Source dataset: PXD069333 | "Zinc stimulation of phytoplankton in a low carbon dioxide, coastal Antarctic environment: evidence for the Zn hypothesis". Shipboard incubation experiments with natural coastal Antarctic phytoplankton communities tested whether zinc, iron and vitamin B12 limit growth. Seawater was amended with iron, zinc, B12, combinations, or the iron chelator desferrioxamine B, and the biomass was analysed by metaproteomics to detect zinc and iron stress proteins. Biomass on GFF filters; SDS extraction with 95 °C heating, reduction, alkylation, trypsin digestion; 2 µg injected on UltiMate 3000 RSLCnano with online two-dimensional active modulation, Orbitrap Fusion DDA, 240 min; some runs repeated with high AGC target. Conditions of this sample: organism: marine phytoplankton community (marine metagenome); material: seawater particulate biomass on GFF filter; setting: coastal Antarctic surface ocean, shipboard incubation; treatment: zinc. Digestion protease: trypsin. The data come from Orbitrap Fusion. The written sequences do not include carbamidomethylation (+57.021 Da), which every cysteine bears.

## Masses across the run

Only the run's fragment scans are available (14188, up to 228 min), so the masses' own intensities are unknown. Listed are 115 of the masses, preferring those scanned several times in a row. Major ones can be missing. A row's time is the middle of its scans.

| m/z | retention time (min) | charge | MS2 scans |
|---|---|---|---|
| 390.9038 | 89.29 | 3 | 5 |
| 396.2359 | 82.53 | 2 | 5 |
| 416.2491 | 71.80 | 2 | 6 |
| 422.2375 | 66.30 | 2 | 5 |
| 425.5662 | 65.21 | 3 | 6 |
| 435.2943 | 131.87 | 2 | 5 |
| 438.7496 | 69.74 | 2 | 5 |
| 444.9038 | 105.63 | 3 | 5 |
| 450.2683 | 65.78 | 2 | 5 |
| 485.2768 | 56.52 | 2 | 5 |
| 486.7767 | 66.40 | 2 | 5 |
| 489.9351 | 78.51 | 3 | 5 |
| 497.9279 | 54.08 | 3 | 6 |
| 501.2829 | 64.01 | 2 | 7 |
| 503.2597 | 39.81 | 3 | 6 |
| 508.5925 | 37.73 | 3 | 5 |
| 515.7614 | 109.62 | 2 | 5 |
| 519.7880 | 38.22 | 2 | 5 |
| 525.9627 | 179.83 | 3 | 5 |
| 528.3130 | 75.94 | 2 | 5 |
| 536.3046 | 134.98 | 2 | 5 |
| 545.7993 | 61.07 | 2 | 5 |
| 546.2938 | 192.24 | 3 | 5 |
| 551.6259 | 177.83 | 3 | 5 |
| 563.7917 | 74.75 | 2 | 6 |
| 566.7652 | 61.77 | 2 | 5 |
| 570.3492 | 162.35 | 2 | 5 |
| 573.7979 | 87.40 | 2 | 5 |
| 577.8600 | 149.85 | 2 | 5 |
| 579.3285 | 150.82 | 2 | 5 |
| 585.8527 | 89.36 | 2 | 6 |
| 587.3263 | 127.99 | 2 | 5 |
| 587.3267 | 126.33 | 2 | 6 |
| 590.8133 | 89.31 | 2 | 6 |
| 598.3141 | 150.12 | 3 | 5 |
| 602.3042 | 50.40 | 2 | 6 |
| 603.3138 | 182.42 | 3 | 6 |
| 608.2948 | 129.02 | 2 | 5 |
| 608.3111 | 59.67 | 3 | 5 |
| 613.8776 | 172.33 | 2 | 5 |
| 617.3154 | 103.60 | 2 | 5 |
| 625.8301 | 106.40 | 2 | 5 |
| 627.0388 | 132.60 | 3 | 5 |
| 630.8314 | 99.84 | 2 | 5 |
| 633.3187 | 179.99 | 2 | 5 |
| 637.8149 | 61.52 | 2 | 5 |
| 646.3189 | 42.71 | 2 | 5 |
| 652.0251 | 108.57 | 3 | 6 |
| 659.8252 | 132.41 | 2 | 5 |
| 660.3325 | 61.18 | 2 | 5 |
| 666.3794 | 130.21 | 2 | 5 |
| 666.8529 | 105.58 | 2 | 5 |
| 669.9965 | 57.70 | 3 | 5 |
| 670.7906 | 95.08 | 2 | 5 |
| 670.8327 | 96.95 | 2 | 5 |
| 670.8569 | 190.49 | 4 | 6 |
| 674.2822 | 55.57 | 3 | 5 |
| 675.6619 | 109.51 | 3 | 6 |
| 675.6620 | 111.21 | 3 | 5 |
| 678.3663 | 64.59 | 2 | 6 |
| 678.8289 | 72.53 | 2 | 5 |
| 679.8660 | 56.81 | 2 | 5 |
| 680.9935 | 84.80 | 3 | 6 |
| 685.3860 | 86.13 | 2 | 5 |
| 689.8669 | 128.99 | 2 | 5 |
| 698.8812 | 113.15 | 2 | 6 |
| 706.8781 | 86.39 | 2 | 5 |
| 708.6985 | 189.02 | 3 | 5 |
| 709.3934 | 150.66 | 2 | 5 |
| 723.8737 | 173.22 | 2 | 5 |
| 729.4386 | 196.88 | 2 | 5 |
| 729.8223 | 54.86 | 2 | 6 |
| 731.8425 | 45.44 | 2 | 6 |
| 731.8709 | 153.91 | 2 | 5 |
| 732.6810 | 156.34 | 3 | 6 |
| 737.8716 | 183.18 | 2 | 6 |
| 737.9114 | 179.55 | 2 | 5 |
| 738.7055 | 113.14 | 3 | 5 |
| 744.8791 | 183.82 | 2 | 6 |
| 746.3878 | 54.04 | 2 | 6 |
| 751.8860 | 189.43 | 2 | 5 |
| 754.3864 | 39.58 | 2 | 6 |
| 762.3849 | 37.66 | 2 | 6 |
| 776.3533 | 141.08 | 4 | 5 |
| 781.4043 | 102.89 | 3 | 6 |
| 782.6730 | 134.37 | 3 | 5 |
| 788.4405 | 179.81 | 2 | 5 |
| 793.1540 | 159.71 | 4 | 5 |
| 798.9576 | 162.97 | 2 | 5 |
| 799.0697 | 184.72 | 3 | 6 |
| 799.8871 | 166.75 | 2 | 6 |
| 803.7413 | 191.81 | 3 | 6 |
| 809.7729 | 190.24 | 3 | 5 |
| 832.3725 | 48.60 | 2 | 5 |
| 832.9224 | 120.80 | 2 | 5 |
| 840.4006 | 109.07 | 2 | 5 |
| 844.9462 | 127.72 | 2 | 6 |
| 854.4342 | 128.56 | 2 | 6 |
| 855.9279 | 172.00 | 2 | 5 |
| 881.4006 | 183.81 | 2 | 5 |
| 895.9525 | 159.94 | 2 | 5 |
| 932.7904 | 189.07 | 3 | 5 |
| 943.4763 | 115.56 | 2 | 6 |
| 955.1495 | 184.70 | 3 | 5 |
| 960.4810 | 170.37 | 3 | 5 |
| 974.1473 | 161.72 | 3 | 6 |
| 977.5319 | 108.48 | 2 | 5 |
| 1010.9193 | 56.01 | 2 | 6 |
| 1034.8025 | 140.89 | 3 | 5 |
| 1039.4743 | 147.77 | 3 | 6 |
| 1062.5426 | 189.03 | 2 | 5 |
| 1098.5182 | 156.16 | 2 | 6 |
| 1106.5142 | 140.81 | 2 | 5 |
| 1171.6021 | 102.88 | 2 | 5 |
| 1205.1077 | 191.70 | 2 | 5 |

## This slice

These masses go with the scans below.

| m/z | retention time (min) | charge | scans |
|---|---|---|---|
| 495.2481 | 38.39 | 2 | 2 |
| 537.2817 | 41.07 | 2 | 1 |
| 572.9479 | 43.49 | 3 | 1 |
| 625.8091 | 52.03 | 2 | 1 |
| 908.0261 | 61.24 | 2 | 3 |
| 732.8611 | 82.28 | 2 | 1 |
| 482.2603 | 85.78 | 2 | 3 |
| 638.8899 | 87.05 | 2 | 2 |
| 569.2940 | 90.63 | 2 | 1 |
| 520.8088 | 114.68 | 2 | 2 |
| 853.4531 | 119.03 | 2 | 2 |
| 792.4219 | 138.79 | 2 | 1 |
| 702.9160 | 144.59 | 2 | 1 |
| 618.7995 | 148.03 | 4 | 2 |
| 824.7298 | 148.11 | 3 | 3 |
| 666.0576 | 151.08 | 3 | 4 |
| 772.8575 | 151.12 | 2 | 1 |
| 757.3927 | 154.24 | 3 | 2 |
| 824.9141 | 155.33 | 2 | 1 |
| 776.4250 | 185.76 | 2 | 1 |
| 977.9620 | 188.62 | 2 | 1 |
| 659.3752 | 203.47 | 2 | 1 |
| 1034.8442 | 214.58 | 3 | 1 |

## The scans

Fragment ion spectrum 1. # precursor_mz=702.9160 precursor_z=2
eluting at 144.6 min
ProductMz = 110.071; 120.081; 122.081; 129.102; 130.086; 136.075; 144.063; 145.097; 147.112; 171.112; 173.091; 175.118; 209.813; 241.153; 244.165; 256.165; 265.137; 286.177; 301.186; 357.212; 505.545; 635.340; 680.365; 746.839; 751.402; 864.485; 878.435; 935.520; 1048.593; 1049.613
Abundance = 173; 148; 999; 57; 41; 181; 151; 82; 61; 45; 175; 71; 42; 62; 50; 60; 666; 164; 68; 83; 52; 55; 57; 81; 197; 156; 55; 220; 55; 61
Fragment assignments:
110.071  immonium H
129.102  y1-18
130.086  y1-17
145.097  a2
147.112  y1
173.091  b2
244.165  y2
256.165  int ALA
286.177  b3
301.186  y3
357.212  b4
680.365  y6
751.402  y7
864.485  y8
935.520  y9
Best candidate: TALALALAHELGPK
How sure: 99%

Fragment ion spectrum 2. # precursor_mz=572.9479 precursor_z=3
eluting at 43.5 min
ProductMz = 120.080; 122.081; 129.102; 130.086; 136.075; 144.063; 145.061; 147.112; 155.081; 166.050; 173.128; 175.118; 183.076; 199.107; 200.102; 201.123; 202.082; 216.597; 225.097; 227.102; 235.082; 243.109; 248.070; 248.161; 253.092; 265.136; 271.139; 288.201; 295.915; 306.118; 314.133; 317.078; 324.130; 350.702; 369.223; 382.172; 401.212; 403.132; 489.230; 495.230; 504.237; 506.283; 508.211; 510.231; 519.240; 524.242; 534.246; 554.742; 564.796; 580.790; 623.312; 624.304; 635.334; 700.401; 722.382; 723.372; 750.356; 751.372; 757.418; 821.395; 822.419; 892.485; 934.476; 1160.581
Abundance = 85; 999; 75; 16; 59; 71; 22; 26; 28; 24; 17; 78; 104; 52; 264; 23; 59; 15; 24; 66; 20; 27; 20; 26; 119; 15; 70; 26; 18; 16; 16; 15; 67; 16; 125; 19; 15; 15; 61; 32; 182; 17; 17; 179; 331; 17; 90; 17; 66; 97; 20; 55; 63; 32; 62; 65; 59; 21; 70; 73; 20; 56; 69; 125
Fragment assignments:
175.118  y1
183.076  b2-17
200.102  b2
271.139  b3
314.133  int SPE
369.223  y3
382.172  b4-17
506.283  y4
580.790  y10^2
624.304  y11^2
635.334  y5
750.356  y6
821.395  y7
934.476  y8
1160.581  y10
Best candidate: AQAQASPEIADEHPPR
How sure: 99%

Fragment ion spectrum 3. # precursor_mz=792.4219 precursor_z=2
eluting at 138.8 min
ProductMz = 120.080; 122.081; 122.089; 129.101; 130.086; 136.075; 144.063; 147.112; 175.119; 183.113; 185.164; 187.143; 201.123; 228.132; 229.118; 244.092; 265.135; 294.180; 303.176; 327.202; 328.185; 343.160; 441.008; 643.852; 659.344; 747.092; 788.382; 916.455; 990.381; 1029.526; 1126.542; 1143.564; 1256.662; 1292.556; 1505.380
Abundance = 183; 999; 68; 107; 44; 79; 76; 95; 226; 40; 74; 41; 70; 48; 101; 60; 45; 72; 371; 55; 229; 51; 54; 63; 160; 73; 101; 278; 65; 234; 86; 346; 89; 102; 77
Fragment assignments:
175.119  y1
201.123  a2
228.132  int IN
229.118  b2
244.092  int DQ
303.176  y2
327.202  int VIN
328.185  b3
659.344  y5
788.382  y6
916.455  y7
1029.526  y8
1126.542  y9-17
1143.564  y9
1256.662  y10
Best candidate: LDVINLQEQLDQR
How sure: 99%

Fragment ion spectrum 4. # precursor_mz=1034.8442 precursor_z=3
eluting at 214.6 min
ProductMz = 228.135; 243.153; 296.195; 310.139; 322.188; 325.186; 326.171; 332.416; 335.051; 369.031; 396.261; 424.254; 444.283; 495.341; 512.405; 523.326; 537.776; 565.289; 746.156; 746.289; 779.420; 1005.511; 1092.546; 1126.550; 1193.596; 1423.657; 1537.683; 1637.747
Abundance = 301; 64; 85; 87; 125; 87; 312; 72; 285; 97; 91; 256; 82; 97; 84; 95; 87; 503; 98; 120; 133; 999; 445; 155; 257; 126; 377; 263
Fragment assignments:
228.135  b2
296.195  int PVV
322.188  y2
325.186  b3
326.171  int DPL
396.261  a4
424.254  b4
523.326  b5
537.776  y9-18^2
565.289  y4
779.420  y6
1005.511  y8
1092.546  y9
1193.596  y10
1423.657  y12
1537.683  y13
Best candidate: LNPVVGFWDPLDIVNDDTSPETIGWFR
How sure: 90%

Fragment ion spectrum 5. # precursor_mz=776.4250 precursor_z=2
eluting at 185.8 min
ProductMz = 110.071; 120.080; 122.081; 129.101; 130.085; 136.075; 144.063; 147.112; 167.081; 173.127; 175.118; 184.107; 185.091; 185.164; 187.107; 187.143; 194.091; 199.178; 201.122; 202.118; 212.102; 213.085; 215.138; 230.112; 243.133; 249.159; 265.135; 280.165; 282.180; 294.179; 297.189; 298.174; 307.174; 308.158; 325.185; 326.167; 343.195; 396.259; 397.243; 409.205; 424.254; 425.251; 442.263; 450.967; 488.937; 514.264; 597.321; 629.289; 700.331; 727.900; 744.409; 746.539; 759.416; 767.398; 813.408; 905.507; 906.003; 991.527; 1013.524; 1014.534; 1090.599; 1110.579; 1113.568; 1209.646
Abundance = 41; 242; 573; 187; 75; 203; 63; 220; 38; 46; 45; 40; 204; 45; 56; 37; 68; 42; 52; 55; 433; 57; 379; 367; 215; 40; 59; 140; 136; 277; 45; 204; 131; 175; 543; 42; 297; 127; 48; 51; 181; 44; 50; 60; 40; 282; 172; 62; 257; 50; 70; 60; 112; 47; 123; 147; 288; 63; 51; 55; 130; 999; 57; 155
Fragment assignments:
120.080  immonium F
129.101  y1-18
130.085  y1-17
136.075  immonium Y
147.112  y1
167.081  int PS-18
173.127  int SL-28
185.091  int PS
187.143  int TI-28
201.122  int SL
202.118  a2
212.102  b2-18
213.085  b2-17
215.138  int TI
230.112  b2
280.165  int PSL-18
298.174  int PSL
325.185  b3-18
326.167  b3-17
343.195  b3
397.243  int IVPS
424.254  b4-18
442.263  b4
514.264  y4
597.321  int PSLIAD
629.289  y5
700.331  y6
813.408  y7
1013.524  y9
1014.534  y9 13C
1110.579  y10
1209.646  y11
Best candidate: QTIVPSLIADFGYK
How sure: 99%

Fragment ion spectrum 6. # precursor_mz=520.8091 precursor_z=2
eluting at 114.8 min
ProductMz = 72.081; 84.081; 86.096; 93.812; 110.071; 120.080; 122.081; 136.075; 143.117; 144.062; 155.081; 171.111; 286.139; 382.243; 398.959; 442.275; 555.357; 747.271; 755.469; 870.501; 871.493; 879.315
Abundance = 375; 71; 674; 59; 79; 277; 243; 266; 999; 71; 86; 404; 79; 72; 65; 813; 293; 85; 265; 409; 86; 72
Fragment assignments:
72.081  immonium V
86.096  immonium L/I
143.117  a2
171.111  b2
286.139  b3
442.275  y4
555.357  y5
755.469  y7
870.501  y8
Best candidate: AVDSLIPIGR
How sure: 90%

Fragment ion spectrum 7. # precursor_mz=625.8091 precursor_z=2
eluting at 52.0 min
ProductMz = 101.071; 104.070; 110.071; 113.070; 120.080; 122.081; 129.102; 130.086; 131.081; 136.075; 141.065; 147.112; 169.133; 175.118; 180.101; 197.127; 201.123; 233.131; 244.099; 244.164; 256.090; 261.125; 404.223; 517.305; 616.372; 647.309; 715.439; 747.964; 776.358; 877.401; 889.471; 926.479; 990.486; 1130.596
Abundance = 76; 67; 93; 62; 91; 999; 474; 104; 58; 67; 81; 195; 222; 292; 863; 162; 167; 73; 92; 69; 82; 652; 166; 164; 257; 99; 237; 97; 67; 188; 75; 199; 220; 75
Fragment assignments:
129.102  y1-18
130.086  y1-17
147.112  y1
197.127  b2-64
233.131  a2
244.164  y2
261.125  b2
647.309  y6
776.358  y7
877.401  y8
990.486  y9
Best candidate: IM(ox)LTEAAM(ox)NPK
How sure: 99%

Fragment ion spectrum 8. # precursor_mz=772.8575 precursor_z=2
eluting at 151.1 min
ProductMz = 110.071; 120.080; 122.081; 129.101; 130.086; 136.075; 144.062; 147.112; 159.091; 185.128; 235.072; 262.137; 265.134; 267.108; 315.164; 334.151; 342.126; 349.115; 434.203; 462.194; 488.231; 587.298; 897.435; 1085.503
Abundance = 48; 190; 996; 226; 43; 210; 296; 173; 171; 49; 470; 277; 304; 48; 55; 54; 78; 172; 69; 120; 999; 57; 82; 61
Fragment assignments:
120.080  immonium F
129.101  y1-18
130.086  y1-17
136.075  immonium Y
147.112  y1
159.091  immonium W
235.072  b2
262.137  y2
315.164  int SNI
334.151  int WF
342.126  int PED
349.115  b3
434.203  a4
462.194  b4
488.231  y4
587.298  y5
897.435  y7
Best candidate: M(ox)SNIWFYVPEDK
How sure: 99%

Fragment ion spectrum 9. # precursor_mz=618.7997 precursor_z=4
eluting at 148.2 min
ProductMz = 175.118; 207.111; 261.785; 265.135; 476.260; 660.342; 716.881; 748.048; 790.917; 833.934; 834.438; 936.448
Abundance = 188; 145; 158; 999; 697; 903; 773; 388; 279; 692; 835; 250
Fragment assignments:
175.118  y1
476.260  y4
660.342  y11^2
716.881  y12^2
833.934  y14^2
834.438  y14^2 13C
936.448  y8
Best candidate: GVESCCLSFIVQRPAYEPGFR
How sure: 90%

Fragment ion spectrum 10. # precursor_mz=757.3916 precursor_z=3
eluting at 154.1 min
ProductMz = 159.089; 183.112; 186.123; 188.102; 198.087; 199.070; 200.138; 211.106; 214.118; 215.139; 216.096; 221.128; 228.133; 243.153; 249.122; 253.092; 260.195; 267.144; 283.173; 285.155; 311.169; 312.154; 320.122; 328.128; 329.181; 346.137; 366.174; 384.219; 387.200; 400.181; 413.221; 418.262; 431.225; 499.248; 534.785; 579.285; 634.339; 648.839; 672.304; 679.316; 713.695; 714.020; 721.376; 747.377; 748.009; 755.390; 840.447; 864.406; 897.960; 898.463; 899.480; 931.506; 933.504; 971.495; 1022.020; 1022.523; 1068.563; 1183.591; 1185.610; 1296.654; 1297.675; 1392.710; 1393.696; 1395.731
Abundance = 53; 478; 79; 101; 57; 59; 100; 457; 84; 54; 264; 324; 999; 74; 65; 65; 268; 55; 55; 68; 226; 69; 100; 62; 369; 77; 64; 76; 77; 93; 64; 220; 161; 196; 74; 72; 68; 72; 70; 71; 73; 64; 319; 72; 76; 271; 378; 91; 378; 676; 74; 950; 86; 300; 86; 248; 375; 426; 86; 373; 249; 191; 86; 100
Fragment assignments: none
Best candidate: no confident match

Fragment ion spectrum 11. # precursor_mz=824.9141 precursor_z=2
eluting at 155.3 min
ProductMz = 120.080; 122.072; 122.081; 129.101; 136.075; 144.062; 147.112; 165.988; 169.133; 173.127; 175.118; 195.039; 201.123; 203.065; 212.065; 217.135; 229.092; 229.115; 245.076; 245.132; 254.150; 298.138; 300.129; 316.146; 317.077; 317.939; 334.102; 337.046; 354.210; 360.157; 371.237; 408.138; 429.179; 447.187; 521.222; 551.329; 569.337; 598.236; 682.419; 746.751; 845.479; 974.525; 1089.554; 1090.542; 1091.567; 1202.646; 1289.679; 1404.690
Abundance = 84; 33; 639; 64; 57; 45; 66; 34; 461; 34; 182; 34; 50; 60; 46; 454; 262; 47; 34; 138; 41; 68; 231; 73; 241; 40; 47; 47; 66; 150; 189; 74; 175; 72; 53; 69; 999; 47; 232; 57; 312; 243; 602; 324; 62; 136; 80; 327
Fragment assignments:
136.075  immonium Y
173.127  int SI-28
175.118  y1
201.123  int SI
203.065  int DS
217.135  a2
229.115  int ID
245.076  int DE
245.132  b2
298.138  int DSI-18
316.146  int DSI
334.102  int MDS
354.210  y3-17
360.157  b3
371.237  y3
408.138  int DEY
429.179  b4-18
447.187  b4
521.222  int IDEY
551.329  y5-18
569.337  y5
682.419  y6
845.479  y7
974.525  y8
1089.554  y9
1202.646  y10
1289.679  y11
1404.690  y12
Best candidate: LMDSIDEYIPTPVR
How sure: 99%

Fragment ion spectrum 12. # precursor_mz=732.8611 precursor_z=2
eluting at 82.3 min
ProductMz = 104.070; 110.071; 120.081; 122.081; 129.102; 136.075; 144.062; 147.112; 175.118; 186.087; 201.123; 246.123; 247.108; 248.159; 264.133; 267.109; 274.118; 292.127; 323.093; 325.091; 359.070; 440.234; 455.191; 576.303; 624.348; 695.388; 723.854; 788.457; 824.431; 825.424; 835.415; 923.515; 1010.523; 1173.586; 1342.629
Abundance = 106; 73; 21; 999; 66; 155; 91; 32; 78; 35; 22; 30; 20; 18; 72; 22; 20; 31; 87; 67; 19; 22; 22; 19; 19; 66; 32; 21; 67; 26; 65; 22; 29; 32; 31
Fragment assignments:
110.071  immonium H
136.075  immonium Y
175.118  y1
264.133  a2
274.118  b2-18
292.127  b2
440.234  y3
455.191  b3
624.348  y5
695.388  y6
723.854  precursor-18^2
824.431  y7
923.515  y8
1010.523  y9
1173.586  y10
Best candidate: QYYSVEAAIHQR
How sure: 99%

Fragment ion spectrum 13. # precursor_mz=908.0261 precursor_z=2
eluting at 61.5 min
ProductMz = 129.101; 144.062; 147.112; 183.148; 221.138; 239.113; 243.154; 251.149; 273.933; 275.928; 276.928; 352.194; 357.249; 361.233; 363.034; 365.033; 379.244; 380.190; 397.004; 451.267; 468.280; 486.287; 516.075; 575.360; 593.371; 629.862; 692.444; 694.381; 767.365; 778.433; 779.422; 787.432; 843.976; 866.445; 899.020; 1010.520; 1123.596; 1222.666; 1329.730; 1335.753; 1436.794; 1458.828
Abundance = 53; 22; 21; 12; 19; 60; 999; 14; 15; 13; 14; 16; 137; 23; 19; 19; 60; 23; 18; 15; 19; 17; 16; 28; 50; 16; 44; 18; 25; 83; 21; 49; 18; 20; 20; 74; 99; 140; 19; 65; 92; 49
Fragment assignments: none
Best candidate: no confident match

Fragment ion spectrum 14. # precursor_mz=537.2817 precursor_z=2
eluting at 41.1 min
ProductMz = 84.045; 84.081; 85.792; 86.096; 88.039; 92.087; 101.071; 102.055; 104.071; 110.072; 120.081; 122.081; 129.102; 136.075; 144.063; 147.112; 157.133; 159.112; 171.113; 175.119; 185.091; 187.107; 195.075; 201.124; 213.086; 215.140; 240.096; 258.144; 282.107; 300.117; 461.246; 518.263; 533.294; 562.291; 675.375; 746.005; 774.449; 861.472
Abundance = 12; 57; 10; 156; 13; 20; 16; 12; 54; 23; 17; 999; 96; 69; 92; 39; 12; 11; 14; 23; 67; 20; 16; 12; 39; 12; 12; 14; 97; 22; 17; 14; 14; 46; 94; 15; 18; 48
Fragment assignments:
86.096  immonium L/I
88.039  a1
175.119  y1
185.091  a2
195.075  b2-18
213.086  b2
282.107  b3-18
300.117  b3
461.246  y4
562.291  y5
675.375  y6
774.449  y7
861.472  y8
Best candidate: DPSVITNTAR
How sure: 99%

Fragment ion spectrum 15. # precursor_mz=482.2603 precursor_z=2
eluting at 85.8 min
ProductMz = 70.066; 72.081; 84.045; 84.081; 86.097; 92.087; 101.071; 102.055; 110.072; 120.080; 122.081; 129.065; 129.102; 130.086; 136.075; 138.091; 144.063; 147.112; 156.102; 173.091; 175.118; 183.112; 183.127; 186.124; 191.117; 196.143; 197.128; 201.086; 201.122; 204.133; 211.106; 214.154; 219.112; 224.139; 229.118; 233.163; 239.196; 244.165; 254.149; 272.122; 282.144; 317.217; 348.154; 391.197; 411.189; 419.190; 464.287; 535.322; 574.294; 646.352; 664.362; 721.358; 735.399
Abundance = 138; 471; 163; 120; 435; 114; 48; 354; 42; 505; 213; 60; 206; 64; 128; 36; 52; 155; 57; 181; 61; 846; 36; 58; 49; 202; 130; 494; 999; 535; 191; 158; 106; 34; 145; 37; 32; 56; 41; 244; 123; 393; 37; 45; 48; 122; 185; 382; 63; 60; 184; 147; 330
Fragment assignments:
72.081  immonium V
84.045  immonium E-18
84.081  immonium K-17
86.097  immonium L/I
102.055  a1
120.080  immonium F
129.102  y1-18
130.086  y1-17
147.112  y1
173.091  int AE-28
186.124  y2-18
191.117  int AF-28
201.086  int AE
201.122  a2
204.133  y2
211.106  b2-18
219.112  int AF
229.118  b2
272.122  int AEA
282.144  b3-18
317.217  y3
348.154  int EAF
411.189  b4-18
419.190  int AEAF
464.287  y4
535.322  y5
646.352  y6-18
664.362  y6
735.399  y7
Best candidate: EVAEAFLGK
How sure: 99%

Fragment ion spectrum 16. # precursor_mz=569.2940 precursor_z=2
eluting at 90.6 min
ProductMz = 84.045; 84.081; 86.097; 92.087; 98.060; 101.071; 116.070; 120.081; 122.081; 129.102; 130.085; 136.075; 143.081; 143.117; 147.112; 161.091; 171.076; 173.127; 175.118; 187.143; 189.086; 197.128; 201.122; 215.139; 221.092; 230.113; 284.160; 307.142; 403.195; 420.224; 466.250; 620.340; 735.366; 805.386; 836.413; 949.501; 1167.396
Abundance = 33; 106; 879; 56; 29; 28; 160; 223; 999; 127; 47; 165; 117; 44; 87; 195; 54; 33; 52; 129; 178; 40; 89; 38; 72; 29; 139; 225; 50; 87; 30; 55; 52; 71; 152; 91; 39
Fragment assignments:
84.081  immonium K-17
86.097  immonium L/I
129.102  y1-18
130.085  y1-17
147.112  y1
161.091  a2
171.076  b2-18
173.127  int SL-28
187.143  int TL-28
189.086  b2
197.128  int TL-18
201.122  int SL
215.139  int TL
284.160  b3-18
307.142  y2
403.195  y3-17
420.224  y3
466.250  y8-18^2
620.340  y5
735.366  y6
836.413  y7
949.501  y8
Best candidate: STLTDSLICK
How sure: 99%

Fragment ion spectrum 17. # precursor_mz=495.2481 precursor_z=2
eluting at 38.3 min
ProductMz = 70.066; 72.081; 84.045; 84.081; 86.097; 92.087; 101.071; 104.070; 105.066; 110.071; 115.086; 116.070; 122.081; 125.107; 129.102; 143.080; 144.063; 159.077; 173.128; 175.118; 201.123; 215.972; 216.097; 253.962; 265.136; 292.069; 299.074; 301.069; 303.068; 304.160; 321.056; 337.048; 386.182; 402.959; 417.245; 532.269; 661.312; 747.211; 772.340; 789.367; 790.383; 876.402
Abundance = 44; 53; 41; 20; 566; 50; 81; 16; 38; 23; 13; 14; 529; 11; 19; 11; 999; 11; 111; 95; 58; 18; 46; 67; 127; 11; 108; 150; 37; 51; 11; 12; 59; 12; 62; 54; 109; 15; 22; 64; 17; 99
Fragment assignments: none
Best candidate: none found

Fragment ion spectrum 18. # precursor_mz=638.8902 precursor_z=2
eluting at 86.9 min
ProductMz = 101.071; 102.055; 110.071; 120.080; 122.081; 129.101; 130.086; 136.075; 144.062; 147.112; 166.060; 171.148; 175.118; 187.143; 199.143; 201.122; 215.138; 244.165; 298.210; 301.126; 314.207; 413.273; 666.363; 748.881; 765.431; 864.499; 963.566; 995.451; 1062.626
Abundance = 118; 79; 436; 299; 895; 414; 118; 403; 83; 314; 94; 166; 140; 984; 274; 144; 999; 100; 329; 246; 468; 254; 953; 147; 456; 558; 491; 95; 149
Fragment assignments:
110.071  immonium H
171.148  int VV-28
175.118  y1
187.143  a2
199.143  int VV
215.138  b2
298.210  int VVV
314.207  b3
413.273  b4
666.363  y6
765.431  y7
864.499  y8
963.566  y9
1062.626  y10
Best candidate: TIVVVVPSHGIR
How sure: 99%

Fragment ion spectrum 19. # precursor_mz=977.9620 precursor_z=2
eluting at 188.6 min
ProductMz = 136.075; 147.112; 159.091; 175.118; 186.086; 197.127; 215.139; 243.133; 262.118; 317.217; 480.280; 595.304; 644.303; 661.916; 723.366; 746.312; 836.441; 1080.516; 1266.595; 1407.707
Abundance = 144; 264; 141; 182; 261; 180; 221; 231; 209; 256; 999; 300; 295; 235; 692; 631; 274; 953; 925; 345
Fragment assignments: none
Best candidate: no peptide assigned

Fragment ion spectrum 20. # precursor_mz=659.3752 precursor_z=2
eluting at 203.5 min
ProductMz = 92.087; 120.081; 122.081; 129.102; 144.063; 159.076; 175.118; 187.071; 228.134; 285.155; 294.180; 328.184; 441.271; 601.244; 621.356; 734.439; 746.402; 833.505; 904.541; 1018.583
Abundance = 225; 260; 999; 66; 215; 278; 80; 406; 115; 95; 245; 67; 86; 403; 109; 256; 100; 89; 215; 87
Fragment assignments:
120.081  immonium F
129.102  y1-18
159.076  a2
187.071  b2
228.134  int LN
285.155  int NAV
294.180  y2
328.184  int LDV
621.356  y5
734.439  y6
833.505  y7
904.541  y8
1018.583  y9
Best candidate: DALNAVILDVFK
How sure: 99%

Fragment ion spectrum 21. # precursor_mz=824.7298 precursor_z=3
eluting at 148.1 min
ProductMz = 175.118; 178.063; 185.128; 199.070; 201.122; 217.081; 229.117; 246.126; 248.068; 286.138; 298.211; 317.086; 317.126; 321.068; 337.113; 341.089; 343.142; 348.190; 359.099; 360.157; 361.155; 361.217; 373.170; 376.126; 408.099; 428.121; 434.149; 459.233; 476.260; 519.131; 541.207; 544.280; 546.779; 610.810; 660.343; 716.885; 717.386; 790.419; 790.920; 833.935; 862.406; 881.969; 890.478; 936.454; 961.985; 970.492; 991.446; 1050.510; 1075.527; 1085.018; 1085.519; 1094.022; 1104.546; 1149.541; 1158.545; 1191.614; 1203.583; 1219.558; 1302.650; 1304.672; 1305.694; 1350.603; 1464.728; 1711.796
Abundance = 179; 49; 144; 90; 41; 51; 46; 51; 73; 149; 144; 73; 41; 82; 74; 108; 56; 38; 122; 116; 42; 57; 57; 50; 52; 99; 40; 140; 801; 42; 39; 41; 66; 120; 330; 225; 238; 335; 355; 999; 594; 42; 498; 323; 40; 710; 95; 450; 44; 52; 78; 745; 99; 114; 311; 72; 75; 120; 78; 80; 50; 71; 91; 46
Same neutral mass as scan 9, in a different charge state and at about the same time. The peaks in common include scan 9's y1, y4, y8, y11^2, y12^2 and y14^2.
Fragment assignments:
175.118  y1
199.070  int ES-18
201.122  int LS
217.081  int ES
229.117  int VE
248.068  int SC
286.138  b3
321.068  int CC
343.142  int CLS-18
348.190  int LSF
361.155  int CLS
373.170  b4
408.099  int SCC
434.149  int CCL
459.233  y4-17
476.260  y4
546.779  y9^2
610.810  y10^2
660.343  y11^2
716.885  y12^2
717.386  y12^2 13C
790.419  y13^2
790.920  y13^2 13C
833.935  y14^2
881.969  y15-17^2
890.478  y15^2
936.454  y8
961.985  y16-17^2
970.492  y16^2
1050.510  y17^2
1075.527  y9-17
1085.018  y18-18^2
1085.519  y18-17^2
1094.022  y18^2
1149.541  b20^2
1158.545  y19^2
1203.583  y10-17
1302.650  y11-17
Best candidate: GVESCCLSFIVQRPAYEPGFR
How sure: 99%
Looks chimeric with: AILMDLEPGTMDSVR, charge 2, m/z 824.40; its peaks: b2 185.128, b3 298.211, y3 361.217, b5 544.280, y8 862.406, y9 991.446, y11 1219.558, y12 1350.603

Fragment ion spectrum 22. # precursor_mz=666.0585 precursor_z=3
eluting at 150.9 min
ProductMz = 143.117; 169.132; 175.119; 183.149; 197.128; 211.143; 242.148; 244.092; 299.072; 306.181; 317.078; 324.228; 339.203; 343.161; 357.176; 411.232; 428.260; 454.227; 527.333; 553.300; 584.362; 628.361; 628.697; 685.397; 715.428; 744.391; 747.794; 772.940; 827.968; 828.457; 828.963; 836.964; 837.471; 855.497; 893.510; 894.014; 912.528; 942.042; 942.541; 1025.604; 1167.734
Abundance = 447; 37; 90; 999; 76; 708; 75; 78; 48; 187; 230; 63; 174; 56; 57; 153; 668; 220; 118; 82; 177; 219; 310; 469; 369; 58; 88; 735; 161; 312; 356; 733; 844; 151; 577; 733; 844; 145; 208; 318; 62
Fragment assignments:
169.132  int VP-28
175.119  y1
183.149  a2
197.128  int VP
211.143  b2
242.148  int LQ
244.092  int QD
306.181  y6-17^2
324.228  b3
339.203  int PLQ
357.176  int LQD
411.232  y4-17
428.260  y4
454.227  int PLQD
527.333  y5
628.361  y18^3
628.697  y18^3 13C
685.397  y7
715.428  y14^2
772.940  y15^2
827.968  y16-18^2
828.457  y16-17^2
828.963  y16-17^2 13C
836.964  y16^2
837.471  y16^2 13C
855.497  y9
893.510  y17^2
894.014  y17^2 13C
912.528  y10
942.042  y18^2
942.541  y18^2 13C
1025.604  y11
Best candidate: LPLQDIYKIGGIGTVPVGR
How sure: 99%

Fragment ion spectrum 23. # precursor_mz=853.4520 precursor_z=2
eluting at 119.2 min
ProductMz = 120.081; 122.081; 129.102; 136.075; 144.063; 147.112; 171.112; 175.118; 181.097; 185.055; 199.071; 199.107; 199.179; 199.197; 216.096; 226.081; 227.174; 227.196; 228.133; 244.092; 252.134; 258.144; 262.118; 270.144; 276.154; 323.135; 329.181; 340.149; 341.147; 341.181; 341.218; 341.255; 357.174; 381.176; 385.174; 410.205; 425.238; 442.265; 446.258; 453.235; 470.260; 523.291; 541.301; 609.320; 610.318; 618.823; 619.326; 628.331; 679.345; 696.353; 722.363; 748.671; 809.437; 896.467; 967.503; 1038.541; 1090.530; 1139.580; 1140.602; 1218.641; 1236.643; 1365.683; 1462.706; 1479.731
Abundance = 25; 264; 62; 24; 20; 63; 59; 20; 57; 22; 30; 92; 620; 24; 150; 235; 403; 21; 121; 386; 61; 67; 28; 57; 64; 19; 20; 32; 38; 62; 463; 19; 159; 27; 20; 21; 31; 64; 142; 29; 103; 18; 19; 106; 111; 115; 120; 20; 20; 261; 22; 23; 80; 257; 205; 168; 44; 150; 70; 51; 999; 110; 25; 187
Fragment assignments:
129.102  y1-18
136.075  immonium Y
147.112  y1
171.112  int GL
181.097  int PT-18
199.107  int PT
199.179  a2
216.096  int NE-28
226.081  int NE-18
227.174  b2
228.133  int IN
244.092  int NE
252.134  int PTA-18
258.144  y2-18
270.144  int PTA
276.154  y2
341.181  int PTAA
341.218  b3
357.174  int INE
442.265  a4
446.258  y4
453.235  b4-17
470.260  b4
609.320  y5
618.823  y12^2
619.326  y12^2 13C
696.353  y6
722.363  b7-17
809.437  y7
896.467  y8
967.503  y9
1038.541  y10
1139.580  y11
1218.641  y12-18
1236.643  y12
1365.683  y13
1462.706  y14-17
1479.731  y14
Best candidate: IINEPTAASLSYGLEK
How sure: 99%

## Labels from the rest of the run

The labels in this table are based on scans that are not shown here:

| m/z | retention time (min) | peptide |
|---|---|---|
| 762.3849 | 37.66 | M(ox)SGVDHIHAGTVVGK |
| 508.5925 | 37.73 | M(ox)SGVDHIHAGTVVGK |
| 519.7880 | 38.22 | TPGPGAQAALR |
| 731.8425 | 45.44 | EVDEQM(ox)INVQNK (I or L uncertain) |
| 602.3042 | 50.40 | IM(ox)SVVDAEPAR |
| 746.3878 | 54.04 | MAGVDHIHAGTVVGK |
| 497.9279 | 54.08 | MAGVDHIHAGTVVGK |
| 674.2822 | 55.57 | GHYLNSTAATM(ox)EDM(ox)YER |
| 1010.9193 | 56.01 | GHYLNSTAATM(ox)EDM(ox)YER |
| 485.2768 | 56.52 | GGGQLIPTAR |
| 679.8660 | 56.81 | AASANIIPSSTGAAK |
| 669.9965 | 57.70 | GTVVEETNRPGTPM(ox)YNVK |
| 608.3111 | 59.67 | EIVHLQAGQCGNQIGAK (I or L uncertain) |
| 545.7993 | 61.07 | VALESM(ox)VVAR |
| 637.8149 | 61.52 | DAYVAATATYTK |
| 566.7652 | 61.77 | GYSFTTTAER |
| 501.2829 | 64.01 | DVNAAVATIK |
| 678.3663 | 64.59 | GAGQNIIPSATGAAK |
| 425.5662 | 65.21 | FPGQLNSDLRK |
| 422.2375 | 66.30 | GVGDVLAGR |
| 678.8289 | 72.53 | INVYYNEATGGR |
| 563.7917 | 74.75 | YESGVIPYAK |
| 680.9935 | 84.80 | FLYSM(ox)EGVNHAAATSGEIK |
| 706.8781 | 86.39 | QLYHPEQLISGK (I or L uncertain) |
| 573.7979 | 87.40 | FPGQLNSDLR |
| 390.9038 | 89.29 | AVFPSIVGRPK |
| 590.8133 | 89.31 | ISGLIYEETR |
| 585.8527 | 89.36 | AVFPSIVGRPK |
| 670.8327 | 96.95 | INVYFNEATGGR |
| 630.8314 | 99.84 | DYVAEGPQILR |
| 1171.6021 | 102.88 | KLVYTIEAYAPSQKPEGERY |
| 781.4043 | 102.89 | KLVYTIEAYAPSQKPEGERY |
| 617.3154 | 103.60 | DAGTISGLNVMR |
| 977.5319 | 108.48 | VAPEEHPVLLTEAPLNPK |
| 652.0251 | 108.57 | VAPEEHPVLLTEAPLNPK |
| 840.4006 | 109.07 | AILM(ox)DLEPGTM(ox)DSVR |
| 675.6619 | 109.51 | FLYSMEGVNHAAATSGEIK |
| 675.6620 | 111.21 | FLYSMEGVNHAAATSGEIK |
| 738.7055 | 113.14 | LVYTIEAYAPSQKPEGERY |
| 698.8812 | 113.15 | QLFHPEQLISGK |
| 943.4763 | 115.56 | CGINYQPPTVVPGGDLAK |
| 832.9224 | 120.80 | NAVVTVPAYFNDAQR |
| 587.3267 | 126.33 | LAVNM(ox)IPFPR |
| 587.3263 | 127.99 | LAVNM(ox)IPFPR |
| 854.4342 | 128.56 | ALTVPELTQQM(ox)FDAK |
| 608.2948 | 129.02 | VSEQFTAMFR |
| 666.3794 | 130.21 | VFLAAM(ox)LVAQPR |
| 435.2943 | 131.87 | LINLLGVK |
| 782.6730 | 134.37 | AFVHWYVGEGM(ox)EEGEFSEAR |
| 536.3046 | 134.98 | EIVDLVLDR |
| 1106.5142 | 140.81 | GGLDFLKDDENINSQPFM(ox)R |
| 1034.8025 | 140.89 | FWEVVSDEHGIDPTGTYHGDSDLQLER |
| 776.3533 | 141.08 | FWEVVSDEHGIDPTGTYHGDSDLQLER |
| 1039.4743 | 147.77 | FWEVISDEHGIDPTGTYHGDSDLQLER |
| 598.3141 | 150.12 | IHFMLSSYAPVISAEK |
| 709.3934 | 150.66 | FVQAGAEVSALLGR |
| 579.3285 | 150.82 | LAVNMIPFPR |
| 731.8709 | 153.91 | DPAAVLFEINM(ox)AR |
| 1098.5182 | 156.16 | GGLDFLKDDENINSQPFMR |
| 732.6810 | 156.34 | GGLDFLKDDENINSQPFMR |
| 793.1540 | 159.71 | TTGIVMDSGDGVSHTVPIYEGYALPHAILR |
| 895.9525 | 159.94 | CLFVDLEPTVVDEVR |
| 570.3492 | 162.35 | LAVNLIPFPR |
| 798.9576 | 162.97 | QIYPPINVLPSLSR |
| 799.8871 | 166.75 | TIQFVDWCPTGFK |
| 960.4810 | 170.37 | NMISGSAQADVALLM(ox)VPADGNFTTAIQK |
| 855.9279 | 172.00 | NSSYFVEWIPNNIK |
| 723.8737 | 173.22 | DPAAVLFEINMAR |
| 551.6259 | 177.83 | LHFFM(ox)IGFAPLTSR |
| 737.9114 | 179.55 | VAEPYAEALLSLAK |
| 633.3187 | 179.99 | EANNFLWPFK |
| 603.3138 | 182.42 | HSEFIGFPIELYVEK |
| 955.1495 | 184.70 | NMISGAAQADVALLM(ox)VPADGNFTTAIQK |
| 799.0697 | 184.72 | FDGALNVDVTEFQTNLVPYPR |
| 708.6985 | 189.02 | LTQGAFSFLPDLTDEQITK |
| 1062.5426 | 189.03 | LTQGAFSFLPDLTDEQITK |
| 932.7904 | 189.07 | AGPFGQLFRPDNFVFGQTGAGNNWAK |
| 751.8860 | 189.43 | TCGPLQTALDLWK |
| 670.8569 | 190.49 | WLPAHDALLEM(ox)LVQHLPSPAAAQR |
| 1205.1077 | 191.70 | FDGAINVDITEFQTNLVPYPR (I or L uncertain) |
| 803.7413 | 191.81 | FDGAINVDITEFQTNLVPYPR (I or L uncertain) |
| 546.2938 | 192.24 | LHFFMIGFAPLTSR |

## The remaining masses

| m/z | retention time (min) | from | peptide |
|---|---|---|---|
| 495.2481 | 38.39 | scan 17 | unassigned |
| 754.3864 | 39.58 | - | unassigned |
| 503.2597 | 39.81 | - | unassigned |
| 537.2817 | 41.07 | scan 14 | DPSVITNTAR |
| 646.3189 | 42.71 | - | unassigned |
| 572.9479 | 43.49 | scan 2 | AQAQASPEIADEHPPR |
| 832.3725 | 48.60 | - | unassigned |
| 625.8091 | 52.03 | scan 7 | IM(ox)LTEAAM(ox)NPK |
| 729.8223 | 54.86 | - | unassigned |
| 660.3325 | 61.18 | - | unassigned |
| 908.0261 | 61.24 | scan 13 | unassigned |
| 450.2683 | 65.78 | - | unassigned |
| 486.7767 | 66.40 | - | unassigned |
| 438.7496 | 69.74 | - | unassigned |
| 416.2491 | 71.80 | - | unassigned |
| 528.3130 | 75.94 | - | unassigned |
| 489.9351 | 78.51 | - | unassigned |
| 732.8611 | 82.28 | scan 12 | QYYSVEAAIHQR |
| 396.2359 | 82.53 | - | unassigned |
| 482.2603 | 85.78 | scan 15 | EVAEAFLGK |
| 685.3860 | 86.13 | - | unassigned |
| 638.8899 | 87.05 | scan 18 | TIVVVVPSHGIR |
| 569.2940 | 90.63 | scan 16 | STLTDSLICK |
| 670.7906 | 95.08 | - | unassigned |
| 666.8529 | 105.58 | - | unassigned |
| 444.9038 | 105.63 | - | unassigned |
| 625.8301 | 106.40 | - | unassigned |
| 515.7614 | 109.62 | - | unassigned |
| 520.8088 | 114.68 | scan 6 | AVDSLIPIGR |
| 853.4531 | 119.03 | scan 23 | IINEPTAASLSYGLEK |
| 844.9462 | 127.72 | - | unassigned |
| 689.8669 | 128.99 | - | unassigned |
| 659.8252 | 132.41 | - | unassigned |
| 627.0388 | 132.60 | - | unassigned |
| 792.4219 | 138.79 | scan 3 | LDVINLQEQLDQR |
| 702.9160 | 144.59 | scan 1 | TALALALAHELGPK |
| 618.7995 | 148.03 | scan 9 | GVESCCLSFIVQRPAYEPGFR |
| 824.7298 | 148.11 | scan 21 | GVESCCLSFIVQRPAYEPGFR |
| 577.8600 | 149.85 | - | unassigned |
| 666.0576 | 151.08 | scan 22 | LPLQDIYKIGGIGTVPVGR |
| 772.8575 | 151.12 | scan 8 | M(ox)SNIWFYVPEDK |
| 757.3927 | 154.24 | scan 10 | unassigned |
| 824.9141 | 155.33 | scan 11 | LMDSIDEYIPTPVR |
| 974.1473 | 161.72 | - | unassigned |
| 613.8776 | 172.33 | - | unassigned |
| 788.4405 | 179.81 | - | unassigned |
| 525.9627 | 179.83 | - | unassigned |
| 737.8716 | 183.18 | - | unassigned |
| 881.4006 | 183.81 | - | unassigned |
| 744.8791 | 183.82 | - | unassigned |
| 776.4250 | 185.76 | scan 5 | QTIVPSLIADFGYK |
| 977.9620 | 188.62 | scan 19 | unassigned |
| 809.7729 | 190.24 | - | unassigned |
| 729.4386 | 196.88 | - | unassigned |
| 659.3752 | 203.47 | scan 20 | DALNAVILDVFK |
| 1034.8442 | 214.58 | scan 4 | LNPVVGFWDPLDIVNDDTSPETIGWFR |